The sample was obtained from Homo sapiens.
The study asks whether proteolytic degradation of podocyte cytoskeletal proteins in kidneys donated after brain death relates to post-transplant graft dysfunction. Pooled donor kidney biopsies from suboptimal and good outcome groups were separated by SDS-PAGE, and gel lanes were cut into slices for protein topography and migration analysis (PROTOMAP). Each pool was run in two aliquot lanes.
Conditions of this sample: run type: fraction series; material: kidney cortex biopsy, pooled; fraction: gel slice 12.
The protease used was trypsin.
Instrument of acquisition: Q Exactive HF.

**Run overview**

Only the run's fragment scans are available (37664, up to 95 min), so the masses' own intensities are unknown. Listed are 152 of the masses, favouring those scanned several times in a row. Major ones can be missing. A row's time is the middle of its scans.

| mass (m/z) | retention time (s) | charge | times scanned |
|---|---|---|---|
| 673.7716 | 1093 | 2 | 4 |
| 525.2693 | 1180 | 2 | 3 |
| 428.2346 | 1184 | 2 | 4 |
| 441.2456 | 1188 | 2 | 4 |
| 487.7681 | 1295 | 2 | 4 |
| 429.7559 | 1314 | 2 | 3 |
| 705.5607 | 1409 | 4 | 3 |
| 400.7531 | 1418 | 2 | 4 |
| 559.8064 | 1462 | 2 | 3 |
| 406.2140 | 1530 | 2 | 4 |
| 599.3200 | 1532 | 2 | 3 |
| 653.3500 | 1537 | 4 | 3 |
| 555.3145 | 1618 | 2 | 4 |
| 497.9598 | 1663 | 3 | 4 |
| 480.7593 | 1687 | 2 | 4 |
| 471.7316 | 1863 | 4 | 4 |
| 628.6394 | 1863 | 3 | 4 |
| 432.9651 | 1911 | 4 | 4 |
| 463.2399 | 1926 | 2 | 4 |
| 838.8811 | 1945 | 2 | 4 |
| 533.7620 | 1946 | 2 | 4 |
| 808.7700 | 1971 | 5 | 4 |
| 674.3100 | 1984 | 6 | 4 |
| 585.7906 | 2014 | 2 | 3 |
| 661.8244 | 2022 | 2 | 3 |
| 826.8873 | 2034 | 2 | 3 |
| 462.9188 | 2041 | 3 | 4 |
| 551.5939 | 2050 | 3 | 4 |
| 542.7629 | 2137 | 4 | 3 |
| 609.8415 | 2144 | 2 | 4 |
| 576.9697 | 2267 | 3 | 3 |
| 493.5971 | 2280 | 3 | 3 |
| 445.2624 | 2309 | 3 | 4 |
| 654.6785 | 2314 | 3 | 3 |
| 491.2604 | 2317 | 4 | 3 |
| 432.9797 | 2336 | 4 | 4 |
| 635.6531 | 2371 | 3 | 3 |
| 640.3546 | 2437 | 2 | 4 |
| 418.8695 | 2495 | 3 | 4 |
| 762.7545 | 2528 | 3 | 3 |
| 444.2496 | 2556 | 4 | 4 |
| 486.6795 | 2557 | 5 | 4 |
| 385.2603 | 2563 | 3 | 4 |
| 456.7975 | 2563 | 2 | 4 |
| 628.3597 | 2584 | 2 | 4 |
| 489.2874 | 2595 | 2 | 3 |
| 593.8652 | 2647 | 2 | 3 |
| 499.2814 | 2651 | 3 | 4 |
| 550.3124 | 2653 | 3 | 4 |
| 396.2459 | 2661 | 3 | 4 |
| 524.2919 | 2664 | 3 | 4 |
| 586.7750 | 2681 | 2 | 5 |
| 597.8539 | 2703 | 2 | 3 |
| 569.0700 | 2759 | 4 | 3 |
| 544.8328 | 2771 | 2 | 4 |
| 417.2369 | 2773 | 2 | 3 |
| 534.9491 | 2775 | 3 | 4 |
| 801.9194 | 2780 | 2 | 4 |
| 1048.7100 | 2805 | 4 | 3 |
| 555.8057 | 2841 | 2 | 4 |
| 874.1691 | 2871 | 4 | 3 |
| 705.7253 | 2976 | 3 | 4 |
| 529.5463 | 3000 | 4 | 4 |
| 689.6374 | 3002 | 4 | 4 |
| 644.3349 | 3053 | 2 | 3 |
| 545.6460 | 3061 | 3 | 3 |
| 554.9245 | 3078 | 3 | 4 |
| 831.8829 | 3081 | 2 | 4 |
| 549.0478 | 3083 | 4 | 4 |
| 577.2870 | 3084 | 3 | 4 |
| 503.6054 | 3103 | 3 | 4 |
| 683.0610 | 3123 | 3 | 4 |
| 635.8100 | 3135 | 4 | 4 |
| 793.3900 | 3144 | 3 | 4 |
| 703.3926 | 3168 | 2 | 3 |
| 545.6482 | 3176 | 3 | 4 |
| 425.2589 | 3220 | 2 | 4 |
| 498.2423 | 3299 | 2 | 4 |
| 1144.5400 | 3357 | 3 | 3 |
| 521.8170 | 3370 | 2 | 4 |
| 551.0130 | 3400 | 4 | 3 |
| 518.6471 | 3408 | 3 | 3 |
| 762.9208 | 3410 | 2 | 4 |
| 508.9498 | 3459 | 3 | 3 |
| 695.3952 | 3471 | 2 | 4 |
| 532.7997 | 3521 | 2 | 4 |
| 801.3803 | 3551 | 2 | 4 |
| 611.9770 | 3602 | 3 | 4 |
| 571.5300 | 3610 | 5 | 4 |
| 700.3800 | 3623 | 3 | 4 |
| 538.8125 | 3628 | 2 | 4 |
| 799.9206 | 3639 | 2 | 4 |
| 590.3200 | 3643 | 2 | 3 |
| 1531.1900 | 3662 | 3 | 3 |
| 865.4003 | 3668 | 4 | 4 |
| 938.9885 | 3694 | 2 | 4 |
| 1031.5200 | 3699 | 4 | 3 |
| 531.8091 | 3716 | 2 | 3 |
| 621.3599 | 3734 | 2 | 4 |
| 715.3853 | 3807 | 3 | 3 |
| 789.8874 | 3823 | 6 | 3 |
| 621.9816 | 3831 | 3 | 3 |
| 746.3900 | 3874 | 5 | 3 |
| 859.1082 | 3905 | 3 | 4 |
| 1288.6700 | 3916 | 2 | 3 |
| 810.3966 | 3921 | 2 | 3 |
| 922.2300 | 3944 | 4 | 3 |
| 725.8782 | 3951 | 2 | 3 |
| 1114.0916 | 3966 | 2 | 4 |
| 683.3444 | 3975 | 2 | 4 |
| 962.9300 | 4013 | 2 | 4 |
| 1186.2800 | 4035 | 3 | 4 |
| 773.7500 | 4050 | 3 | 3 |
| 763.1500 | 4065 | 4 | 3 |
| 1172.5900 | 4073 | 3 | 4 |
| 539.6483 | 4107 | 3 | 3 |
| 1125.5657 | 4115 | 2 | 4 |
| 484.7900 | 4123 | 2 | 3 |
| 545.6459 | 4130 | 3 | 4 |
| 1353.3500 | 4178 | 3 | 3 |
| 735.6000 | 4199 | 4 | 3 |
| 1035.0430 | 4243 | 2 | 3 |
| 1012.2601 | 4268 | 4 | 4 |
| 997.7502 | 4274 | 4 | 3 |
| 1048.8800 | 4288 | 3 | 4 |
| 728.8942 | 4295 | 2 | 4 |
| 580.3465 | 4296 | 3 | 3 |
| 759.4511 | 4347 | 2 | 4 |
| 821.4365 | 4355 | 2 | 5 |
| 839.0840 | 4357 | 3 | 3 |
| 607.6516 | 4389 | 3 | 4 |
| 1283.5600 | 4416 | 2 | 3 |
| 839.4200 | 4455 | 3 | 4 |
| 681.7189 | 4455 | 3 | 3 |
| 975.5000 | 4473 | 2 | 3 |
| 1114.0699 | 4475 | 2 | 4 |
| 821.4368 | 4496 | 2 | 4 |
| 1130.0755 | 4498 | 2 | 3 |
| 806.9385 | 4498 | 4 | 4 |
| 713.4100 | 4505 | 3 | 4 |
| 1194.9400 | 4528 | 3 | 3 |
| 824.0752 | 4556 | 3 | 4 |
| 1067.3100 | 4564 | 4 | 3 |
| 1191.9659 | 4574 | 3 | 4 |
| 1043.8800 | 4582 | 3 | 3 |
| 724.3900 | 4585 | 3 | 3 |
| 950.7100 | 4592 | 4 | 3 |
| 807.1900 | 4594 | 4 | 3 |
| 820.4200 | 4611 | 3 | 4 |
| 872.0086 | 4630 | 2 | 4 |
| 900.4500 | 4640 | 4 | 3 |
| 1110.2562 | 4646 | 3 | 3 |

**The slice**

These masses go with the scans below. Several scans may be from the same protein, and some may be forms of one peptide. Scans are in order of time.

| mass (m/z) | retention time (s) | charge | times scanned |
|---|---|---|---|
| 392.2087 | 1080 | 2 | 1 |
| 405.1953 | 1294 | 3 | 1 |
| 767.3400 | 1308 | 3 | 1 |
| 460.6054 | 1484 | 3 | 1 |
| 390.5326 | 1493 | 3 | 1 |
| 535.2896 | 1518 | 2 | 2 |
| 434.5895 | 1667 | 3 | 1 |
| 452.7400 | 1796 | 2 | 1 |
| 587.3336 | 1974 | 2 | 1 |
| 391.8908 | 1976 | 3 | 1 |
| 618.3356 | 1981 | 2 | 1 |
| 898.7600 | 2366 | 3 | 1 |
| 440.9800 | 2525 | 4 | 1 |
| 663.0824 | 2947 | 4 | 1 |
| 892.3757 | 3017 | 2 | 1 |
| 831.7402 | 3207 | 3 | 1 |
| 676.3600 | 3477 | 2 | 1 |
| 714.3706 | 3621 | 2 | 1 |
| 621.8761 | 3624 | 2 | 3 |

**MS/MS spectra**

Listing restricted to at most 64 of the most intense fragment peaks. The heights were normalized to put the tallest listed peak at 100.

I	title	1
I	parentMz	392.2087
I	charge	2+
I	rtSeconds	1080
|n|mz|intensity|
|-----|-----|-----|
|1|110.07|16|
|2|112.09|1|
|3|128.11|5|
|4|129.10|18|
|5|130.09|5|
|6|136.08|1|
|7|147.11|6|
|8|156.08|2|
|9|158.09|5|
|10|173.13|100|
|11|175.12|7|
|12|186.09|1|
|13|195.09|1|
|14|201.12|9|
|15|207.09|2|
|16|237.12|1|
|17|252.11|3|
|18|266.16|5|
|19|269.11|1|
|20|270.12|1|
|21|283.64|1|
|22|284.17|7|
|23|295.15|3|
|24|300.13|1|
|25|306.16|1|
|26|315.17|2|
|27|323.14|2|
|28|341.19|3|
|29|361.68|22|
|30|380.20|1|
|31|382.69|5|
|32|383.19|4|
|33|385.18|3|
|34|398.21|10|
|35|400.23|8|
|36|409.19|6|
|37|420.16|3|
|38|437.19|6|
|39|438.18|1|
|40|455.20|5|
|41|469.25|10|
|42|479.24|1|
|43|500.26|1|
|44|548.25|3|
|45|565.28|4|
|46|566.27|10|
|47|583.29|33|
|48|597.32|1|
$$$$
Candidates:
1. SINAGGHK	99%
Protein: Non-selective voltage-gated ion channel VDAC2 (VDAC2, P45880)
What each peak is:
ion	m/z
imm(H)	110.07
y1-H2O	129.10
y1-NH3	130.09
y1	147.11
NA-CO internal	158.09
a2	173.13
NA internal	186.09
GH internal	195.09
b2	201.12
GGH internal	252.11
y2-H2O	266.16
y6-NH3(2+)	283.64
y2	284.17
NAGG internal	300.13
b3	315.17
AGGH internal	323.14
y3	341.19
y4-H2O	380.20
y4	398.21
y5	469.25
y6-NH3	566.27
y6	583.29

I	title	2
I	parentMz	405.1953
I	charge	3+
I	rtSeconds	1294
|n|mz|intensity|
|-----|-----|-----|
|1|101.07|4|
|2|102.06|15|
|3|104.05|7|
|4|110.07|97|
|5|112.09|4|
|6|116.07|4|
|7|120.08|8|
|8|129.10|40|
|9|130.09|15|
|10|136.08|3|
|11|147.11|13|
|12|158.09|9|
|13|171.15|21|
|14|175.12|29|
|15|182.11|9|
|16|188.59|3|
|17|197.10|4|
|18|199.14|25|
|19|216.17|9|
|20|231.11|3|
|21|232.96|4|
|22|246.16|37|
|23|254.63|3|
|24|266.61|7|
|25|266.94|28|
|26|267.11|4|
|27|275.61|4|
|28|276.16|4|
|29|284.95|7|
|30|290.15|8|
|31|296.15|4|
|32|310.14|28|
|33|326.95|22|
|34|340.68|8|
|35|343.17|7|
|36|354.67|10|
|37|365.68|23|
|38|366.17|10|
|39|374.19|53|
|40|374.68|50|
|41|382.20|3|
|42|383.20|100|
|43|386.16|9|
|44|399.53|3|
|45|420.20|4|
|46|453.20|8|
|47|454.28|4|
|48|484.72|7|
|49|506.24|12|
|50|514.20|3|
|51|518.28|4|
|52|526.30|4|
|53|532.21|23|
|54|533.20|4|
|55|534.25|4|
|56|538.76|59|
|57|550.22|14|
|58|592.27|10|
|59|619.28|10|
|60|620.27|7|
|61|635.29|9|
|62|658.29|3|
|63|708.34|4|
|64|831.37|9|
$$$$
Candidates:
1. HGRVEEMEAR	99%
Protein: 5'-AMP-activated protein kinase catalytic subunit alpha-2 (PRKAA2, P54646)
What each peak is:
ion	m/z
imm(E)	102.06
imm(M)	104.05
imm(H)	110.07
imm(R-NH3)	112.09
y1-NH3	158.09
y1	175.12
y2	246.16
b5(2+)	290.15
b6(2+)	354.67
p-NH3(3+)	399.53
b7(2+)	420.20
b8(2+)	484.72
y4	506.24
y9(2+)	538.76
y5	635.29
b6	708.34

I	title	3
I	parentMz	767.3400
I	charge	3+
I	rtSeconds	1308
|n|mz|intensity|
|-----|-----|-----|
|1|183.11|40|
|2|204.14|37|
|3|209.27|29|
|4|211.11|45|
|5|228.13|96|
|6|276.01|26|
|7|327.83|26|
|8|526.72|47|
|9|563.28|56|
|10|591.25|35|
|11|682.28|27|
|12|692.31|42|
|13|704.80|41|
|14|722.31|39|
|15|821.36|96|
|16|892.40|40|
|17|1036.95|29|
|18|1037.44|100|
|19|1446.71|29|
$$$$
Candidates:
1. LNPHRESDGASDEAEESGSQGK	90%
Protein: Protein phosphatase 1B (PPM1B, O75688)
What each peak is:
ion	m/z
y2	204.14
b2-NH3	211.11
b2	228.13
y6	563.28
y7	692.31
b13(2+)	704.80
y8	821.36
y9	892.40
y20(2+)	1036.95

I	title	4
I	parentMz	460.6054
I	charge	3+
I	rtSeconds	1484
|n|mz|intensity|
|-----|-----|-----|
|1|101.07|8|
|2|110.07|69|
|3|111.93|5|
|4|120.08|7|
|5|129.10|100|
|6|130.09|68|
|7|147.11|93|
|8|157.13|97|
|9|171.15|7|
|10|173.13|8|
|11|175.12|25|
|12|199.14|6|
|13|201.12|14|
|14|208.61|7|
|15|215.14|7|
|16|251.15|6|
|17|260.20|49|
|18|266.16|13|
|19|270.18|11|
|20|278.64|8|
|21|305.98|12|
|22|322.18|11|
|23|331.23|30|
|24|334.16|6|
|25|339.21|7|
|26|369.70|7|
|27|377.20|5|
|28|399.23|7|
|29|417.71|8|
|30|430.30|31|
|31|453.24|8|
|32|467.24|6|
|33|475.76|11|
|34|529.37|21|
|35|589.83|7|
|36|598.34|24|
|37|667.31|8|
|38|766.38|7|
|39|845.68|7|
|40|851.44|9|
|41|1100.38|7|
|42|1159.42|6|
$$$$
Candidates:
1. AIHKESGQVVAIK	99%
Protein: Serine/threonine-protein kinase 3 (STK3, Q13188)
What each peak is:
ion	m/z
imm(Q)	101.07
imm(H)	110.07
y1-H2O	129.10
y1-NH3	130.09
y1	147.11
a2	157.13
VV-CO internal	171.15
VV internal	199.14
y2	260.20
HK internal	266.16
VVA internal	270.18
b3	322.18
y3	331.23
y11(3+)	399.23
b8-NH3(2+)	417.71
y4	430.30
b9-NH3(2+)	467.24
y5	529.37
y11-NH3(2+)	589.83
y11(2+)	598.34
b8	851.44

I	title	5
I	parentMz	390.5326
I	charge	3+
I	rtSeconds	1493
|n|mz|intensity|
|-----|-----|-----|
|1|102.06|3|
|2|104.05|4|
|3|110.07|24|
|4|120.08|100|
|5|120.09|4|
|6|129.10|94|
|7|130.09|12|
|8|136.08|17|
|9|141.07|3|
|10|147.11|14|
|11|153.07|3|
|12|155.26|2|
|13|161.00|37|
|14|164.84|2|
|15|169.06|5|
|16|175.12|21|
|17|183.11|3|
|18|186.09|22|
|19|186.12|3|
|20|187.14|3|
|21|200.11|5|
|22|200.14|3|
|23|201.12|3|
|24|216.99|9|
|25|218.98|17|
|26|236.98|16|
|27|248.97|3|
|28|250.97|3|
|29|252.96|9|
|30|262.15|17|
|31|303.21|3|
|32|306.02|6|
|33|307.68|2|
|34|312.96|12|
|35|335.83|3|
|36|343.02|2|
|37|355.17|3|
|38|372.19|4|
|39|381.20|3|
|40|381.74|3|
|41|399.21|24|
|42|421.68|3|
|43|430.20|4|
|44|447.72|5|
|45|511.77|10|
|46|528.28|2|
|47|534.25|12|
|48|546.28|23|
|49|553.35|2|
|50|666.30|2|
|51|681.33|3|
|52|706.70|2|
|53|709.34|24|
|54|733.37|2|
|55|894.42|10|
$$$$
Candidates:
1. FKGQYFHSR	99%
Protein: Flavin-containing monooxygenase 5 (FMO5, P49326) (or a close relative)
What each peak is:
ion	m/z
imm(H)	110.07
imm(F)	120.08
imm(Y)	136.08
y1	175.12
GQ internal	186.09
KG internal	186.12
y3(2+)	200.11
y2	262.15
y5(2+)	355.17
y3-H2O	381.20
y3	399.21
y7(2+)	447.72
y8(2+)	511.77
y4	546.28
y5	709.34
y7	894.42

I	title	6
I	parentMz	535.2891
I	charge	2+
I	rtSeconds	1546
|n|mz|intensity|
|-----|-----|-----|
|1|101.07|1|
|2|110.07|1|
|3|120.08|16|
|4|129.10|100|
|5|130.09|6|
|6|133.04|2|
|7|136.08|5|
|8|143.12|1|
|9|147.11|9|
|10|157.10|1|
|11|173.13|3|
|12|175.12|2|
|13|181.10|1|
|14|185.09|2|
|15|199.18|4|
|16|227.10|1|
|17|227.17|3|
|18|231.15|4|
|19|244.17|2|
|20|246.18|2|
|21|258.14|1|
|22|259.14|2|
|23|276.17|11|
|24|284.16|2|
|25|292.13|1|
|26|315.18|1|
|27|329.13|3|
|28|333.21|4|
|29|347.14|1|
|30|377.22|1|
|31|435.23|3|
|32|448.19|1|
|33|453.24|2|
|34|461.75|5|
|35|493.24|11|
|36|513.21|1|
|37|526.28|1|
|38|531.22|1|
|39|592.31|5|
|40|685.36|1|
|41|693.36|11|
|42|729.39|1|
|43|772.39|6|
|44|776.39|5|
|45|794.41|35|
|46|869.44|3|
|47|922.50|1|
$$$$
Candidates:
1. FKTTVC[Carbamidomethyl]SVK	99%
Protein: Flavin-containing monooxygenase 5 (FMO5, P49326)
What each peak is:
ion	m/z
imm(F)	120.08
y1-H2O	129.10
y1-NH3	130.09
imm(C(cam))	133.04
y1	147.11
y2	246.18
b2-NH3	259.14
b2	276.17
VC[Carbamidomethyl]S-H2O internal	329.13
y3	333.21
VC[Carbamidomethyl]S internal	347.14
b3	377.22
TVC[Carbamidomethyl]S internal	448.19
y8-NH3(2+)	453.24
y8(2+)	461.75
y4	493.24
p-H2O(2+)	526.28
y5	592.31
y6	693.36
y7-H2O	776.39
y7	794.41
y8	922.50

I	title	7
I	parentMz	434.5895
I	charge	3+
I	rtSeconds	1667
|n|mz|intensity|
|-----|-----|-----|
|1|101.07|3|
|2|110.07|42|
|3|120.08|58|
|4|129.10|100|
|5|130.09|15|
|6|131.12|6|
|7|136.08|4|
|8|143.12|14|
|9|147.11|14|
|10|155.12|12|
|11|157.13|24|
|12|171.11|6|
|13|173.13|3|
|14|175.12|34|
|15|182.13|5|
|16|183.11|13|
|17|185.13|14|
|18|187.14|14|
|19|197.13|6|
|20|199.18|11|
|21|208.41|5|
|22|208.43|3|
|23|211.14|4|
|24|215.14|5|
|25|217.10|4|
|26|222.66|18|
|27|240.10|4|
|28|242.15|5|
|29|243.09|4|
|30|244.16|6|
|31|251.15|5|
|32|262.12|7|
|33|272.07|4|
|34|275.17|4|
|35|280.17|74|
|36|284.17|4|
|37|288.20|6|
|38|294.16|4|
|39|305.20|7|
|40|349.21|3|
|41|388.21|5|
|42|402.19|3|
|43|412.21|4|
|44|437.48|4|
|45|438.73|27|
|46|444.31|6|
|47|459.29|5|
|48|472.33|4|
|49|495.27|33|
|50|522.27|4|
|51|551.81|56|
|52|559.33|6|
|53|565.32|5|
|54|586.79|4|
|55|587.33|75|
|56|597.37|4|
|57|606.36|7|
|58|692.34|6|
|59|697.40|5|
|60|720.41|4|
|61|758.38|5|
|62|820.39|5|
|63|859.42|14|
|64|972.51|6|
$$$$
Candidates:
1. KAILTTDDRIR	99%
Protein: Flavin-containing monooxygenase 5 (FMO5, P49326)
What each peak is:
ion	m/z
AI-CO internal	157.13
y1	175.12
b2-H2O	182.13
b2-NH3	183.11
AI internal	185.13
LT-CO internal	187.14
LT-H2O internal	197.13
LT internal	215.14
y3(2+)	222.66
y4(2+)	280.17
y2	288.20
y6(2+)	388.21
y7(2+)	438.73
y3	444.31
y8(2+)	495.27
y9(2+)	551.81
y4	559.33
y10(2+)	587.33
y6-NH3	758.38
y7-NH3	859.42
y8-NH3	972.51

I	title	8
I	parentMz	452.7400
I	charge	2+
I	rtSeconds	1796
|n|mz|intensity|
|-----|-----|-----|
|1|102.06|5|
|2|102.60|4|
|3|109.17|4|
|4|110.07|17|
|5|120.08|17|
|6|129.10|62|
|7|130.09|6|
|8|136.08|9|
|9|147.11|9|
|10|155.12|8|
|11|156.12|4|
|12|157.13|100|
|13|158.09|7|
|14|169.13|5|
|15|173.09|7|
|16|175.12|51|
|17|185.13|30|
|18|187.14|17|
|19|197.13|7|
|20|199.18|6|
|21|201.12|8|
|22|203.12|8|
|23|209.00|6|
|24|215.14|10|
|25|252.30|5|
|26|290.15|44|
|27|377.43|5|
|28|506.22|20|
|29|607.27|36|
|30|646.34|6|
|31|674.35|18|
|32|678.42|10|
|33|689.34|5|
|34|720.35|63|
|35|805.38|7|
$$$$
Candidates:
1. AILTTDDR	99%
Protein: Flavin-containing monooxygenase 5 (FMO5, P49326)
What each peak is:
ion	m/z
a2	157.13
y1-NH3	158.09
y1	175.12
b2	185.13
LT-CO internal	187.14
LT-H2O internal	197.13
LT internal	215.14
y2	290.15
y4	506.22
y5	607.27
y6	720.35

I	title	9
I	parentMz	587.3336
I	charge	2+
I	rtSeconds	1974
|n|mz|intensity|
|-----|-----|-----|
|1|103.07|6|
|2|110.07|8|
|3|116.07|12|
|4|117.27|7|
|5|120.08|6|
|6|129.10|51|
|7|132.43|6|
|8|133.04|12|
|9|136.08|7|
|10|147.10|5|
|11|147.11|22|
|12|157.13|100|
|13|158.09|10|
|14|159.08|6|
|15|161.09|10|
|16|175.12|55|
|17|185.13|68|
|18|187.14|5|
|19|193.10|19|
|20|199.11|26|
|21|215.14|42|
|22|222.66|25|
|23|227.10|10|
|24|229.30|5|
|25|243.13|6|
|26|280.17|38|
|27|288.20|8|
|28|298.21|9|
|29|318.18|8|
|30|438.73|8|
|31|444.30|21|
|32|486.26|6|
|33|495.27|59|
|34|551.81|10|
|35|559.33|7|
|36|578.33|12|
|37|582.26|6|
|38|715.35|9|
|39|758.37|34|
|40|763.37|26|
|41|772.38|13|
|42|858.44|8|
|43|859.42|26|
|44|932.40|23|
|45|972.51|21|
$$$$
Against scan 7, this peptide measures about 128.09 Da lighter. The peaks in common include that scan's y1, y2, y3, y4, y7(2+), y8(2+) and y9(2+).
Candidates:
1. AILTTDDRIR	99%
Protein: Flavin-containing monooxygenase 5 (FMO5, P49326)
What each peak is:
ion	m/z
a2	157.13
y1-NH3	158.09
y1	175.12
b2	185.13
LT-CO internal	187.14
LT internal	215.14
y2	288.20
b3	298.21
y7(2+)	438.73
y3	444.30
y8-H2O(2+)	486.26
y8(2+)	495.27
y9(2+)	551.81
y4	559.33
p-H2O(2+)	578.33
y7-H2O	858.44
y7-NH3	859.42
y8-NH3	972.51
Further peaks fit a co-eluting peptide: LEC[Carbamidomethyl]GGGPWGNK, charge 2, m/z 587.77; its peaks: y1 147.11, b2 243.13, y3 318.18, y7 715.35, y8 772.38, y9 932.40

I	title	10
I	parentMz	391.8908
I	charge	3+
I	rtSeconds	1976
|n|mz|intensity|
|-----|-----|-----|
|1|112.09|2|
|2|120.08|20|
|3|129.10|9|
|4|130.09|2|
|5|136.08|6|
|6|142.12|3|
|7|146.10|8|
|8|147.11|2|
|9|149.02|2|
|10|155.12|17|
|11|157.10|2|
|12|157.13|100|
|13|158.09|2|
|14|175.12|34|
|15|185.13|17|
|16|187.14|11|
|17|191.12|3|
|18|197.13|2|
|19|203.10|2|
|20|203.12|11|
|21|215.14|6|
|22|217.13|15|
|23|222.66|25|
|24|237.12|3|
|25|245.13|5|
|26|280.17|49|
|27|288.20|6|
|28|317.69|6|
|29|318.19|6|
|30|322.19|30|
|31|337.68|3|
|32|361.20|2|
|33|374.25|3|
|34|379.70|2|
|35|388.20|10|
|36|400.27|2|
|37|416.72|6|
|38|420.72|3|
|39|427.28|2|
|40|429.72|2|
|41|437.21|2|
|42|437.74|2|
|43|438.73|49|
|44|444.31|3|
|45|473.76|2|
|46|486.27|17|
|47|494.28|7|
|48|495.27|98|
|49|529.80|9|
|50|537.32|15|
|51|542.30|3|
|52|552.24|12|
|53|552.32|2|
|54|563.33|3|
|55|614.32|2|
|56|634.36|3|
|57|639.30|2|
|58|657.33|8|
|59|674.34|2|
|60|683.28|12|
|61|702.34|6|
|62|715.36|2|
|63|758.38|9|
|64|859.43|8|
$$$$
Same neutral mass as scan 9, at another charge and at about the same time. The peaks in common include scan 9's b2, y1, y2, y3, y7(2+) and y8(2+).
Candidates:
1. AILTTDDRIR	99%
Protein: Flavin-containing monooxygenase 5 (FMO5, P49326)
What each peak is:
ion	m/z
imm(R-NH3)	112.09
a2	157.13
y1-NH3	158.09
y1	175.12
b2	185.13
LT-CO internal	187.14
LT-H2O internal	197.13
TT internal	203.10
LT internal	215.14
y3(2+)	222.66
y4(2+)	280.17
y2	288.20
y5(2+)	337.68
y6-NH3(2+)	379.70
y6(2+)	388.20
y3-NH3	427.28
y7-H2O(2+)	429.72
y7(2+)	438.73
y3	444.31
y8-H2O(2+)	486.27
y8(2+)	495.27
y4-NH3	542.30
y5-NH3	657.33
y6-NH3	758.38
y7-NH3	859.43

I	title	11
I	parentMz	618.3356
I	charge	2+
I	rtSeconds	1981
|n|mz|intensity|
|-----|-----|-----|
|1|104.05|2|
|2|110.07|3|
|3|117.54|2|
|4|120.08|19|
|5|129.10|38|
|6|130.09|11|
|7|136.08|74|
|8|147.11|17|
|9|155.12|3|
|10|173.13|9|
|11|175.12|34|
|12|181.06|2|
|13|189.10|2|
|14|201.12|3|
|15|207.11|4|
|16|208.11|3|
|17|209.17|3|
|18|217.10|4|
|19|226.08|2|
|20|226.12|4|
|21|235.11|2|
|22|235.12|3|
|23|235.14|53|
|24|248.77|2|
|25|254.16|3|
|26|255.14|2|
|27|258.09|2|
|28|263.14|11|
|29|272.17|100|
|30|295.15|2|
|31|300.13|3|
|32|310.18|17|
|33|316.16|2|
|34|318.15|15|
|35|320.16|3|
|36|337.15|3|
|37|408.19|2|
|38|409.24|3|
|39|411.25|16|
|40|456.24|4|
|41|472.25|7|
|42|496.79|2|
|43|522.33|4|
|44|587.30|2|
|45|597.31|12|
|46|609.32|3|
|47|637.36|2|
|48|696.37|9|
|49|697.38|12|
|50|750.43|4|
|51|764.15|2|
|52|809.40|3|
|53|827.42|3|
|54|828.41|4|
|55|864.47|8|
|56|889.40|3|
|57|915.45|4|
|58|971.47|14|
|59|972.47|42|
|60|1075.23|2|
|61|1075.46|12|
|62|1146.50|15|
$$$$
Candidates:
1. ENKNIDLVYK	99%
Protein: Cytoplasmic dynein 1 light intermediate chain 1 (DYNC1LI1, Q9Y6G9)
What each peak is:
ion	m/z
y1-H2O	129.10
y1-NH3	130.09
imm(Y)	136.08
y1	147.11
b2-H2O	226.08
y2	310.18
y3	409.24
NIDL internal	456.24
y8(2+)	496.79
y4	522.33
p-H2O(2+)	609.32
y5	637.36
y6	750.43
b7-H2O	809.40
b7	827.42
y7	864.47

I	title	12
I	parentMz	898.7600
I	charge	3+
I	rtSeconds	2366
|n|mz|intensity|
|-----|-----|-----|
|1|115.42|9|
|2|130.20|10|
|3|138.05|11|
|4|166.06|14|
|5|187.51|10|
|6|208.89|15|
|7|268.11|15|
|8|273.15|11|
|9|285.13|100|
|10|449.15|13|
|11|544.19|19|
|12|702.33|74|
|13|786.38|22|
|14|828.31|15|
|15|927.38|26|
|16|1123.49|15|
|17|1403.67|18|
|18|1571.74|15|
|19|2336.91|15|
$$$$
Candidates:
1. FHPDTDDVPVPAPAGDQKEVDTSEK	60%
Protein: Nucleobindin-1 (NUCB1, Q02818), if the peptide is right
What each peak is:
ion	m/z
b2	285.13
PDTDD internal	544.19
y13(2+)	702.33
y15(2+)	786.38
b7	828.31
b8	927.38
b10	1123.49
y13	1403.67
y15	1571.74

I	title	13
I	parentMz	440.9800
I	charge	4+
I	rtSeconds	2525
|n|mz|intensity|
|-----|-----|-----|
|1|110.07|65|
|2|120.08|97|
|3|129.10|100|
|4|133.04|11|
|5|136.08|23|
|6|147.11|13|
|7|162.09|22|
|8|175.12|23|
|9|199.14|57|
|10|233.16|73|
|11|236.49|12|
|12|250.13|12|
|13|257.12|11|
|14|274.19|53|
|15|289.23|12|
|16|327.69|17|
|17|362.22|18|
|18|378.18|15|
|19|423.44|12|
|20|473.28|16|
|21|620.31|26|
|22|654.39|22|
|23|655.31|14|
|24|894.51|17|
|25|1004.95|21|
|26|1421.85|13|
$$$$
Candidates: unassigned

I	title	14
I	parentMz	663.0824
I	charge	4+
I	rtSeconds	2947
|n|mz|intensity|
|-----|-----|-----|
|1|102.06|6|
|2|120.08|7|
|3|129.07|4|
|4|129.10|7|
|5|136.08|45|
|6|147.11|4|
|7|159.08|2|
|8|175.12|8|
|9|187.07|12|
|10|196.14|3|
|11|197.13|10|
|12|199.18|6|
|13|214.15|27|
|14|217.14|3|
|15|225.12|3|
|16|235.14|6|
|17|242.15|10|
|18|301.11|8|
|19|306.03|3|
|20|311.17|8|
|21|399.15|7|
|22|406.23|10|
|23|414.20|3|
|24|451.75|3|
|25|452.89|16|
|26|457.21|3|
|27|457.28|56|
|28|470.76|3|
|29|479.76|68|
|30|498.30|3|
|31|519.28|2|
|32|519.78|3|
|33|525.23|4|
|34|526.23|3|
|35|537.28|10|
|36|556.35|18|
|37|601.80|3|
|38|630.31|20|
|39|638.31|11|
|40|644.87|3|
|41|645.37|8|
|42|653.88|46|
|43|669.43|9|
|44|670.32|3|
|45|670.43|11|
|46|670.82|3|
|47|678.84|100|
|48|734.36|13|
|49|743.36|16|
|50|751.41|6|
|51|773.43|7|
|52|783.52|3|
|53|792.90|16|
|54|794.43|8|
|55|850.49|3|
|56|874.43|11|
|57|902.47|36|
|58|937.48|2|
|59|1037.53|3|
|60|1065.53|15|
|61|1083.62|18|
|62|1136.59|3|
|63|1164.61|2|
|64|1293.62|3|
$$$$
Candidates:
1. LIRDFQEYVEPGEDFPASPQRR	99%
Protein: Cytoplasmic dynein 1 light intermediate chain 1 (DYNC1LI1, Q9Y6G9)
What each peak is:
ion	m/z
imm(E)	102.06
imm(F)	120.08
imm(Y)	136.08
AS internal	159.08
y1	175.12
GE internal	187.07
a2	199.18
PGED internal	399.15
y7(2+)	406.23
b7(2+)	451.75
y12(3+)	452.89
y8-H2O(2+)	470.76
y8(2+)	479.76
b4	498.30
y9(2+)	537.28
y10(2+)	601.80
y11(2+)	630.31
b5	645.37
y12-NH3(2+)	670.32
y12-NH3(2+) M+1	670.82
y12(2+)	678.84
y13-H2O(2+)	734.36
y13(2+)	743.36
b6	773.43
y14(2+)	792.90
y7-NH3	794.43
y15(2+)	874.43
b7	902.47
b8	1065.53
b9	1164.61

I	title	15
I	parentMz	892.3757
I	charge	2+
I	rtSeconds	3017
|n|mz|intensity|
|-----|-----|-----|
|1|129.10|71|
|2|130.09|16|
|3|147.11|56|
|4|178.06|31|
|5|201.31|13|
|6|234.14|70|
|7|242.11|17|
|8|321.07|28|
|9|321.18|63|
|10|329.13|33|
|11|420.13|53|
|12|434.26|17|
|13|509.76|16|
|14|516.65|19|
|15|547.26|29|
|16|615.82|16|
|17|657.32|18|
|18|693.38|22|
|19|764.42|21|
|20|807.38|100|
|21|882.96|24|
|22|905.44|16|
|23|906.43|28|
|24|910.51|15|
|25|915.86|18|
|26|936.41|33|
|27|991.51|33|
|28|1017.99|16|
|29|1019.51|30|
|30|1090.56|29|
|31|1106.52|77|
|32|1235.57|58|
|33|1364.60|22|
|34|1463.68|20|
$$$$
Candidates:
1. C[Carbamidomethyl]C[Carbamidomethyl]VEEGLEPVC[Carbamidomethyl]FER	90%
Protein: Flavin-containing monooxygenase 5 (FMO5, P49326)
What each peak is:
ion	m/z
b2	321.07
b3	420.13
y6	807.38
y7	936.41
y9	1106.52
y10	1235.57
y11	1364.60
y12	1463.68

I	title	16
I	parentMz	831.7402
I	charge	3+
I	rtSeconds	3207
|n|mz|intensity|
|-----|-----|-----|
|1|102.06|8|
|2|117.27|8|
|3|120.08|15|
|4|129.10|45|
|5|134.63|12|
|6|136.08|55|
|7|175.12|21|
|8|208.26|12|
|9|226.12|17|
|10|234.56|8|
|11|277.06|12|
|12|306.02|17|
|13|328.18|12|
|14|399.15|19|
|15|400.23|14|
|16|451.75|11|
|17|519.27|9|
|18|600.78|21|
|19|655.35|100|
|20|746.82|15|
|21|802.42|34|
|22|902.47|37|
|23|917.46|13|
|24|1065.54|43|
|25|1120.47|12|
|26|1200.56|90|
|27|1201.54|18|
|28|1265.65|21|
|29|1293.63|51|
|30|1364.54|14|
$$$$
Against scan 14, the neutral mass is about 156.10 Da lighter. Recurring here: that scan's b7, b7(2+), b8 and y1. Moved by the same mass, divided by the ion's charge: scan 14's y7(2+) to 328.18 (y6(2+) here), y12(2+) to 600.78 (y11(2+) here).
Candidates:
1. LIRDFQEYVEPGEDFPASPQR	90%
Protein: Cytoplasmic dynein 1 light intermediate chain 1 (DYNC1LI1, Q9Y6G9)
What each peak is:
ion	m/z
imm(E)	102.06
imm(F)	120.08
imm(Y)	136.08
y1	175.12
PQ internal	226.12
y6(2+)	328.18
PGED internal	399.15
y3	400.23
b7(2+)	451.75
y11(2+)	600.78
y6	655.35
y7	802.42
b7	902.47
y8	917.46
b8	1065.54
y11	1200.56
a10	1265.65
b10	1293.63

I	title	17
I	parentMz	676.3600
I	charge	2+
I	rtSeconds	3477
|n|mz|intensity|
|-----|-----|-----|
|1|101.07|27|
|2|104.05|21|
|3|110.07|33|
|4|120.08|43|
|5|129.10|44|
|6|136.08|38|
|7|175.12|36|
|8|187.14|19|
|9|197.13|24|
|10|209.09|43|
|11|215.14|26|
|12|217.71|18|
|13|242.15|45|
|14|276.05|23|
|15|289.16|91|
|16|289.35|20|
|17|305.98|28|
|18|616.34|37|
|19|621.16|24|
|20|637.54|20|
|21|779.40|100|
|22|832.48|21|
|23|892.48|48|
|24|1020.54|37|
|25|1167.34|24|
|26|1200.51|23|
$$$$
Candidates:
1. MSLQLYLVDNR	90%
Protein: 5'-AMP-activated protein kinase catalytic subunit alpha-2 (PRKAA2, P54646)
What each peak is:
ion	m/z
imm(Q)	101.07
imm(M)	104.05
imm(Y)	136.08
y1	175.12
LQ internal	242.15
y2	289.16
y5	616.34
y6	779.40
y7	892.48
y8	1020.54

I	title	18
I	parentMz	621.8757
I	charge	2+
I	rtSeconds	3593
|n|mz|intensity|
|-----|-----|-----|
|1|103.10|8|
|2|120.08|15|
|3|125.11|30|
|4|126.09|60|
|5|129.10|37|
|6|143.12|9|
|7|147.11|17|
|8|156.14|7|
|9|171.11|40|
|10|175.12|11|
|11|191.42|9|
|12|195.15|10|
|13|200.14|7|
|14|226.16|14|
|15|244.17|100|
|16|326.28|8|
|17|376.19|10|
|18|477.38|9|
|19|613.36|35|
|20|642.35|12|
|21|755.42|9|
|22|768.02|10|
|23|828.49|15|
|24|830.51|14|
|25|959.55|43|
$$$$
Candidates:
1. IGKNSLSVLSPK	90%
Protein: Volume-regulated anion channel subunit LRRC8C (LRRC8C, Q8TDW0)
What each peak is:
ion	m/z
y1-H2O	129.10
a2	143.12
y1	147.11
b2	171.11
y2-H2O	226.16
y2	244.17
b6	613.36

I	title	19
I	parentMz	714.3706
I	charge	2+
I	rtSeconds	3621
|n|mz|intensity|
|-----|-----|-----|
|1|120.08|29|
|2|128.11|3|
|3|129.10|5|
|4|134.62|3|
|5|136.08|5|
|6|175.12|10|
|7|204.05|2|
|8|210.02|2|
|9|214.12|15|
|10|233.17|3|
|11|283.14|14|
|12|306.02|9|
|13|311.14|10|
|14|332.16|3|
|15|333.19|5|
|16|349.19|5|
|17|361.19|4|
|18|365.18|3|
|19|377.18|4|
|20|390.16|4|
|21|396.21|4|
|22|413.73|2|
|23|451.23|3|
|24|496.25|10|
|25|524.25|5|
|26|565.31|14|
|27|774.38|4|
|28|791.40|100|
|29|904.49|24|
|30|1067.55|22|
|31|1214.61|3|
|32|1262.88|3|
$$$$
Candidates:
1. GGVFYIPEYLNR	99%
Protein: 5'-AMP-activated protein kinase catalytic subunit alpha-2 (PRKAA2, P54646)
What each peak is:
ion	m/z
imm(F)	120.08
imm(Y)	136.08
y1	175.12
b3	214.12
FY-CO internal	283.14
FY internal	311.14
a4	333.19
b4	361.19
PEY internal	390.16
y6(2+)	396.21
a5	496.25
b5	524.25
y4	565.31
y6-NH3	774.38
y6	791.40
y7	904.49
y8	1067.55
y9	1214.61

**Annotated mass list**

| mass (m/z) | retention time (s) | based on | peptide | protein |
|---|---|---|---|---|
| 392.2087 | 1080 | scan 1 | SINAGGHK | VDAC2 |
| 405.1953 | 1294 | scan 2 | HGRVEEMEAR | PRKAA2 |
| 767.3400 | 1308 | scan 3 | LNPHRESDGASDEAEESGSQGK | PPM1B |
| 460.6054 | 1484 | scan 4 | AIHKESGQVVAIK | STK3 |
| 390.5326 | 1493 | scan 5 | FKGQYFHSR | FMO5 (or a close relative) |
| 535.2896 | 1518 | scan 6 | FKTTVC[Carbamidomethyl]SVK | FMO5 |
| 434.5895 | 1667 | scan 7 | KAILTTDDRIR | FMO5 |
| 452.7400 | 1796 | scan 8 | AILTTDDR | FMO5 |
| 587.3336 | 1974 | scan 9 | AILTTDDRIR | FMO5 |
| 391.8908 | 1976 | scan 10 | AILTTDDRIR | FMO5 |
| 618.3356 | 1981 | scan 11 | ENKNIDLVYK | DYNC1LI1 |
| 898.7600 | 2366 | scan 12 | FHPDTDDVPVPAPAGDQKEVDTSEK (uncertain) | NUCB1, if the peptide is right |
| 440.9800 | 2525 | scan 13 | unknown | - |
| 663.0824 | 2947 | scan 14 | LIRDFQEYVEPGEDFPASPQRR | DYNC1LI1 |
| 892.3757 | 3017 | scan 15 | C[Carbamidomethyl]C[Carbamidomethyl]VEEGLEPVC[Carbamidomethyl]FER | FMO5 |
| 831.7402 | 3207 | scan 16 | LIRDFQEYVEPGEDFPASPQR | DYNC1LI1 |
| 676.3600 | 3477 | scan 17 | MSLQLYLVDNR | PRKAA2 |
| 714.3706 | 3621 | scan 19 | GGVFYIPEYLNR | PRKAA2 |
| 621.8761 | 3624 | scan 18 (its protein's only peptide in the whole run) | IGKNSLSVLSPK | LRRC8C (rests on one peptide) |

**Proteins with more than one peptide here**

- Scans 2, 17 and 19: 3 peptides of 5'-AMP-activated protein kinase catalytic subunit alpha-2 (PRKAA2, P54646). These scans cover residues 108-117, 228-239 and 453-463 of its 552 residues.
- Scans 5, 6, 7, 8, 9, 10 and 15: 6 peptides of Flavin-containing monooxygenase 5 (FMO5, P49326). These scans cover residues 21-34, 107-115, 167-175 and 486-496 of its 533 residues. 1 of the peptides could also come from a close relative.
- Scans 11, 14 and 16: 3 peptides of Cytoplasmic dynein 1 light intermediate chain 1 (DYNC1LI1, Q9Y6G9). These scans cover residues 190-211 and 289-298 of its 523 residues.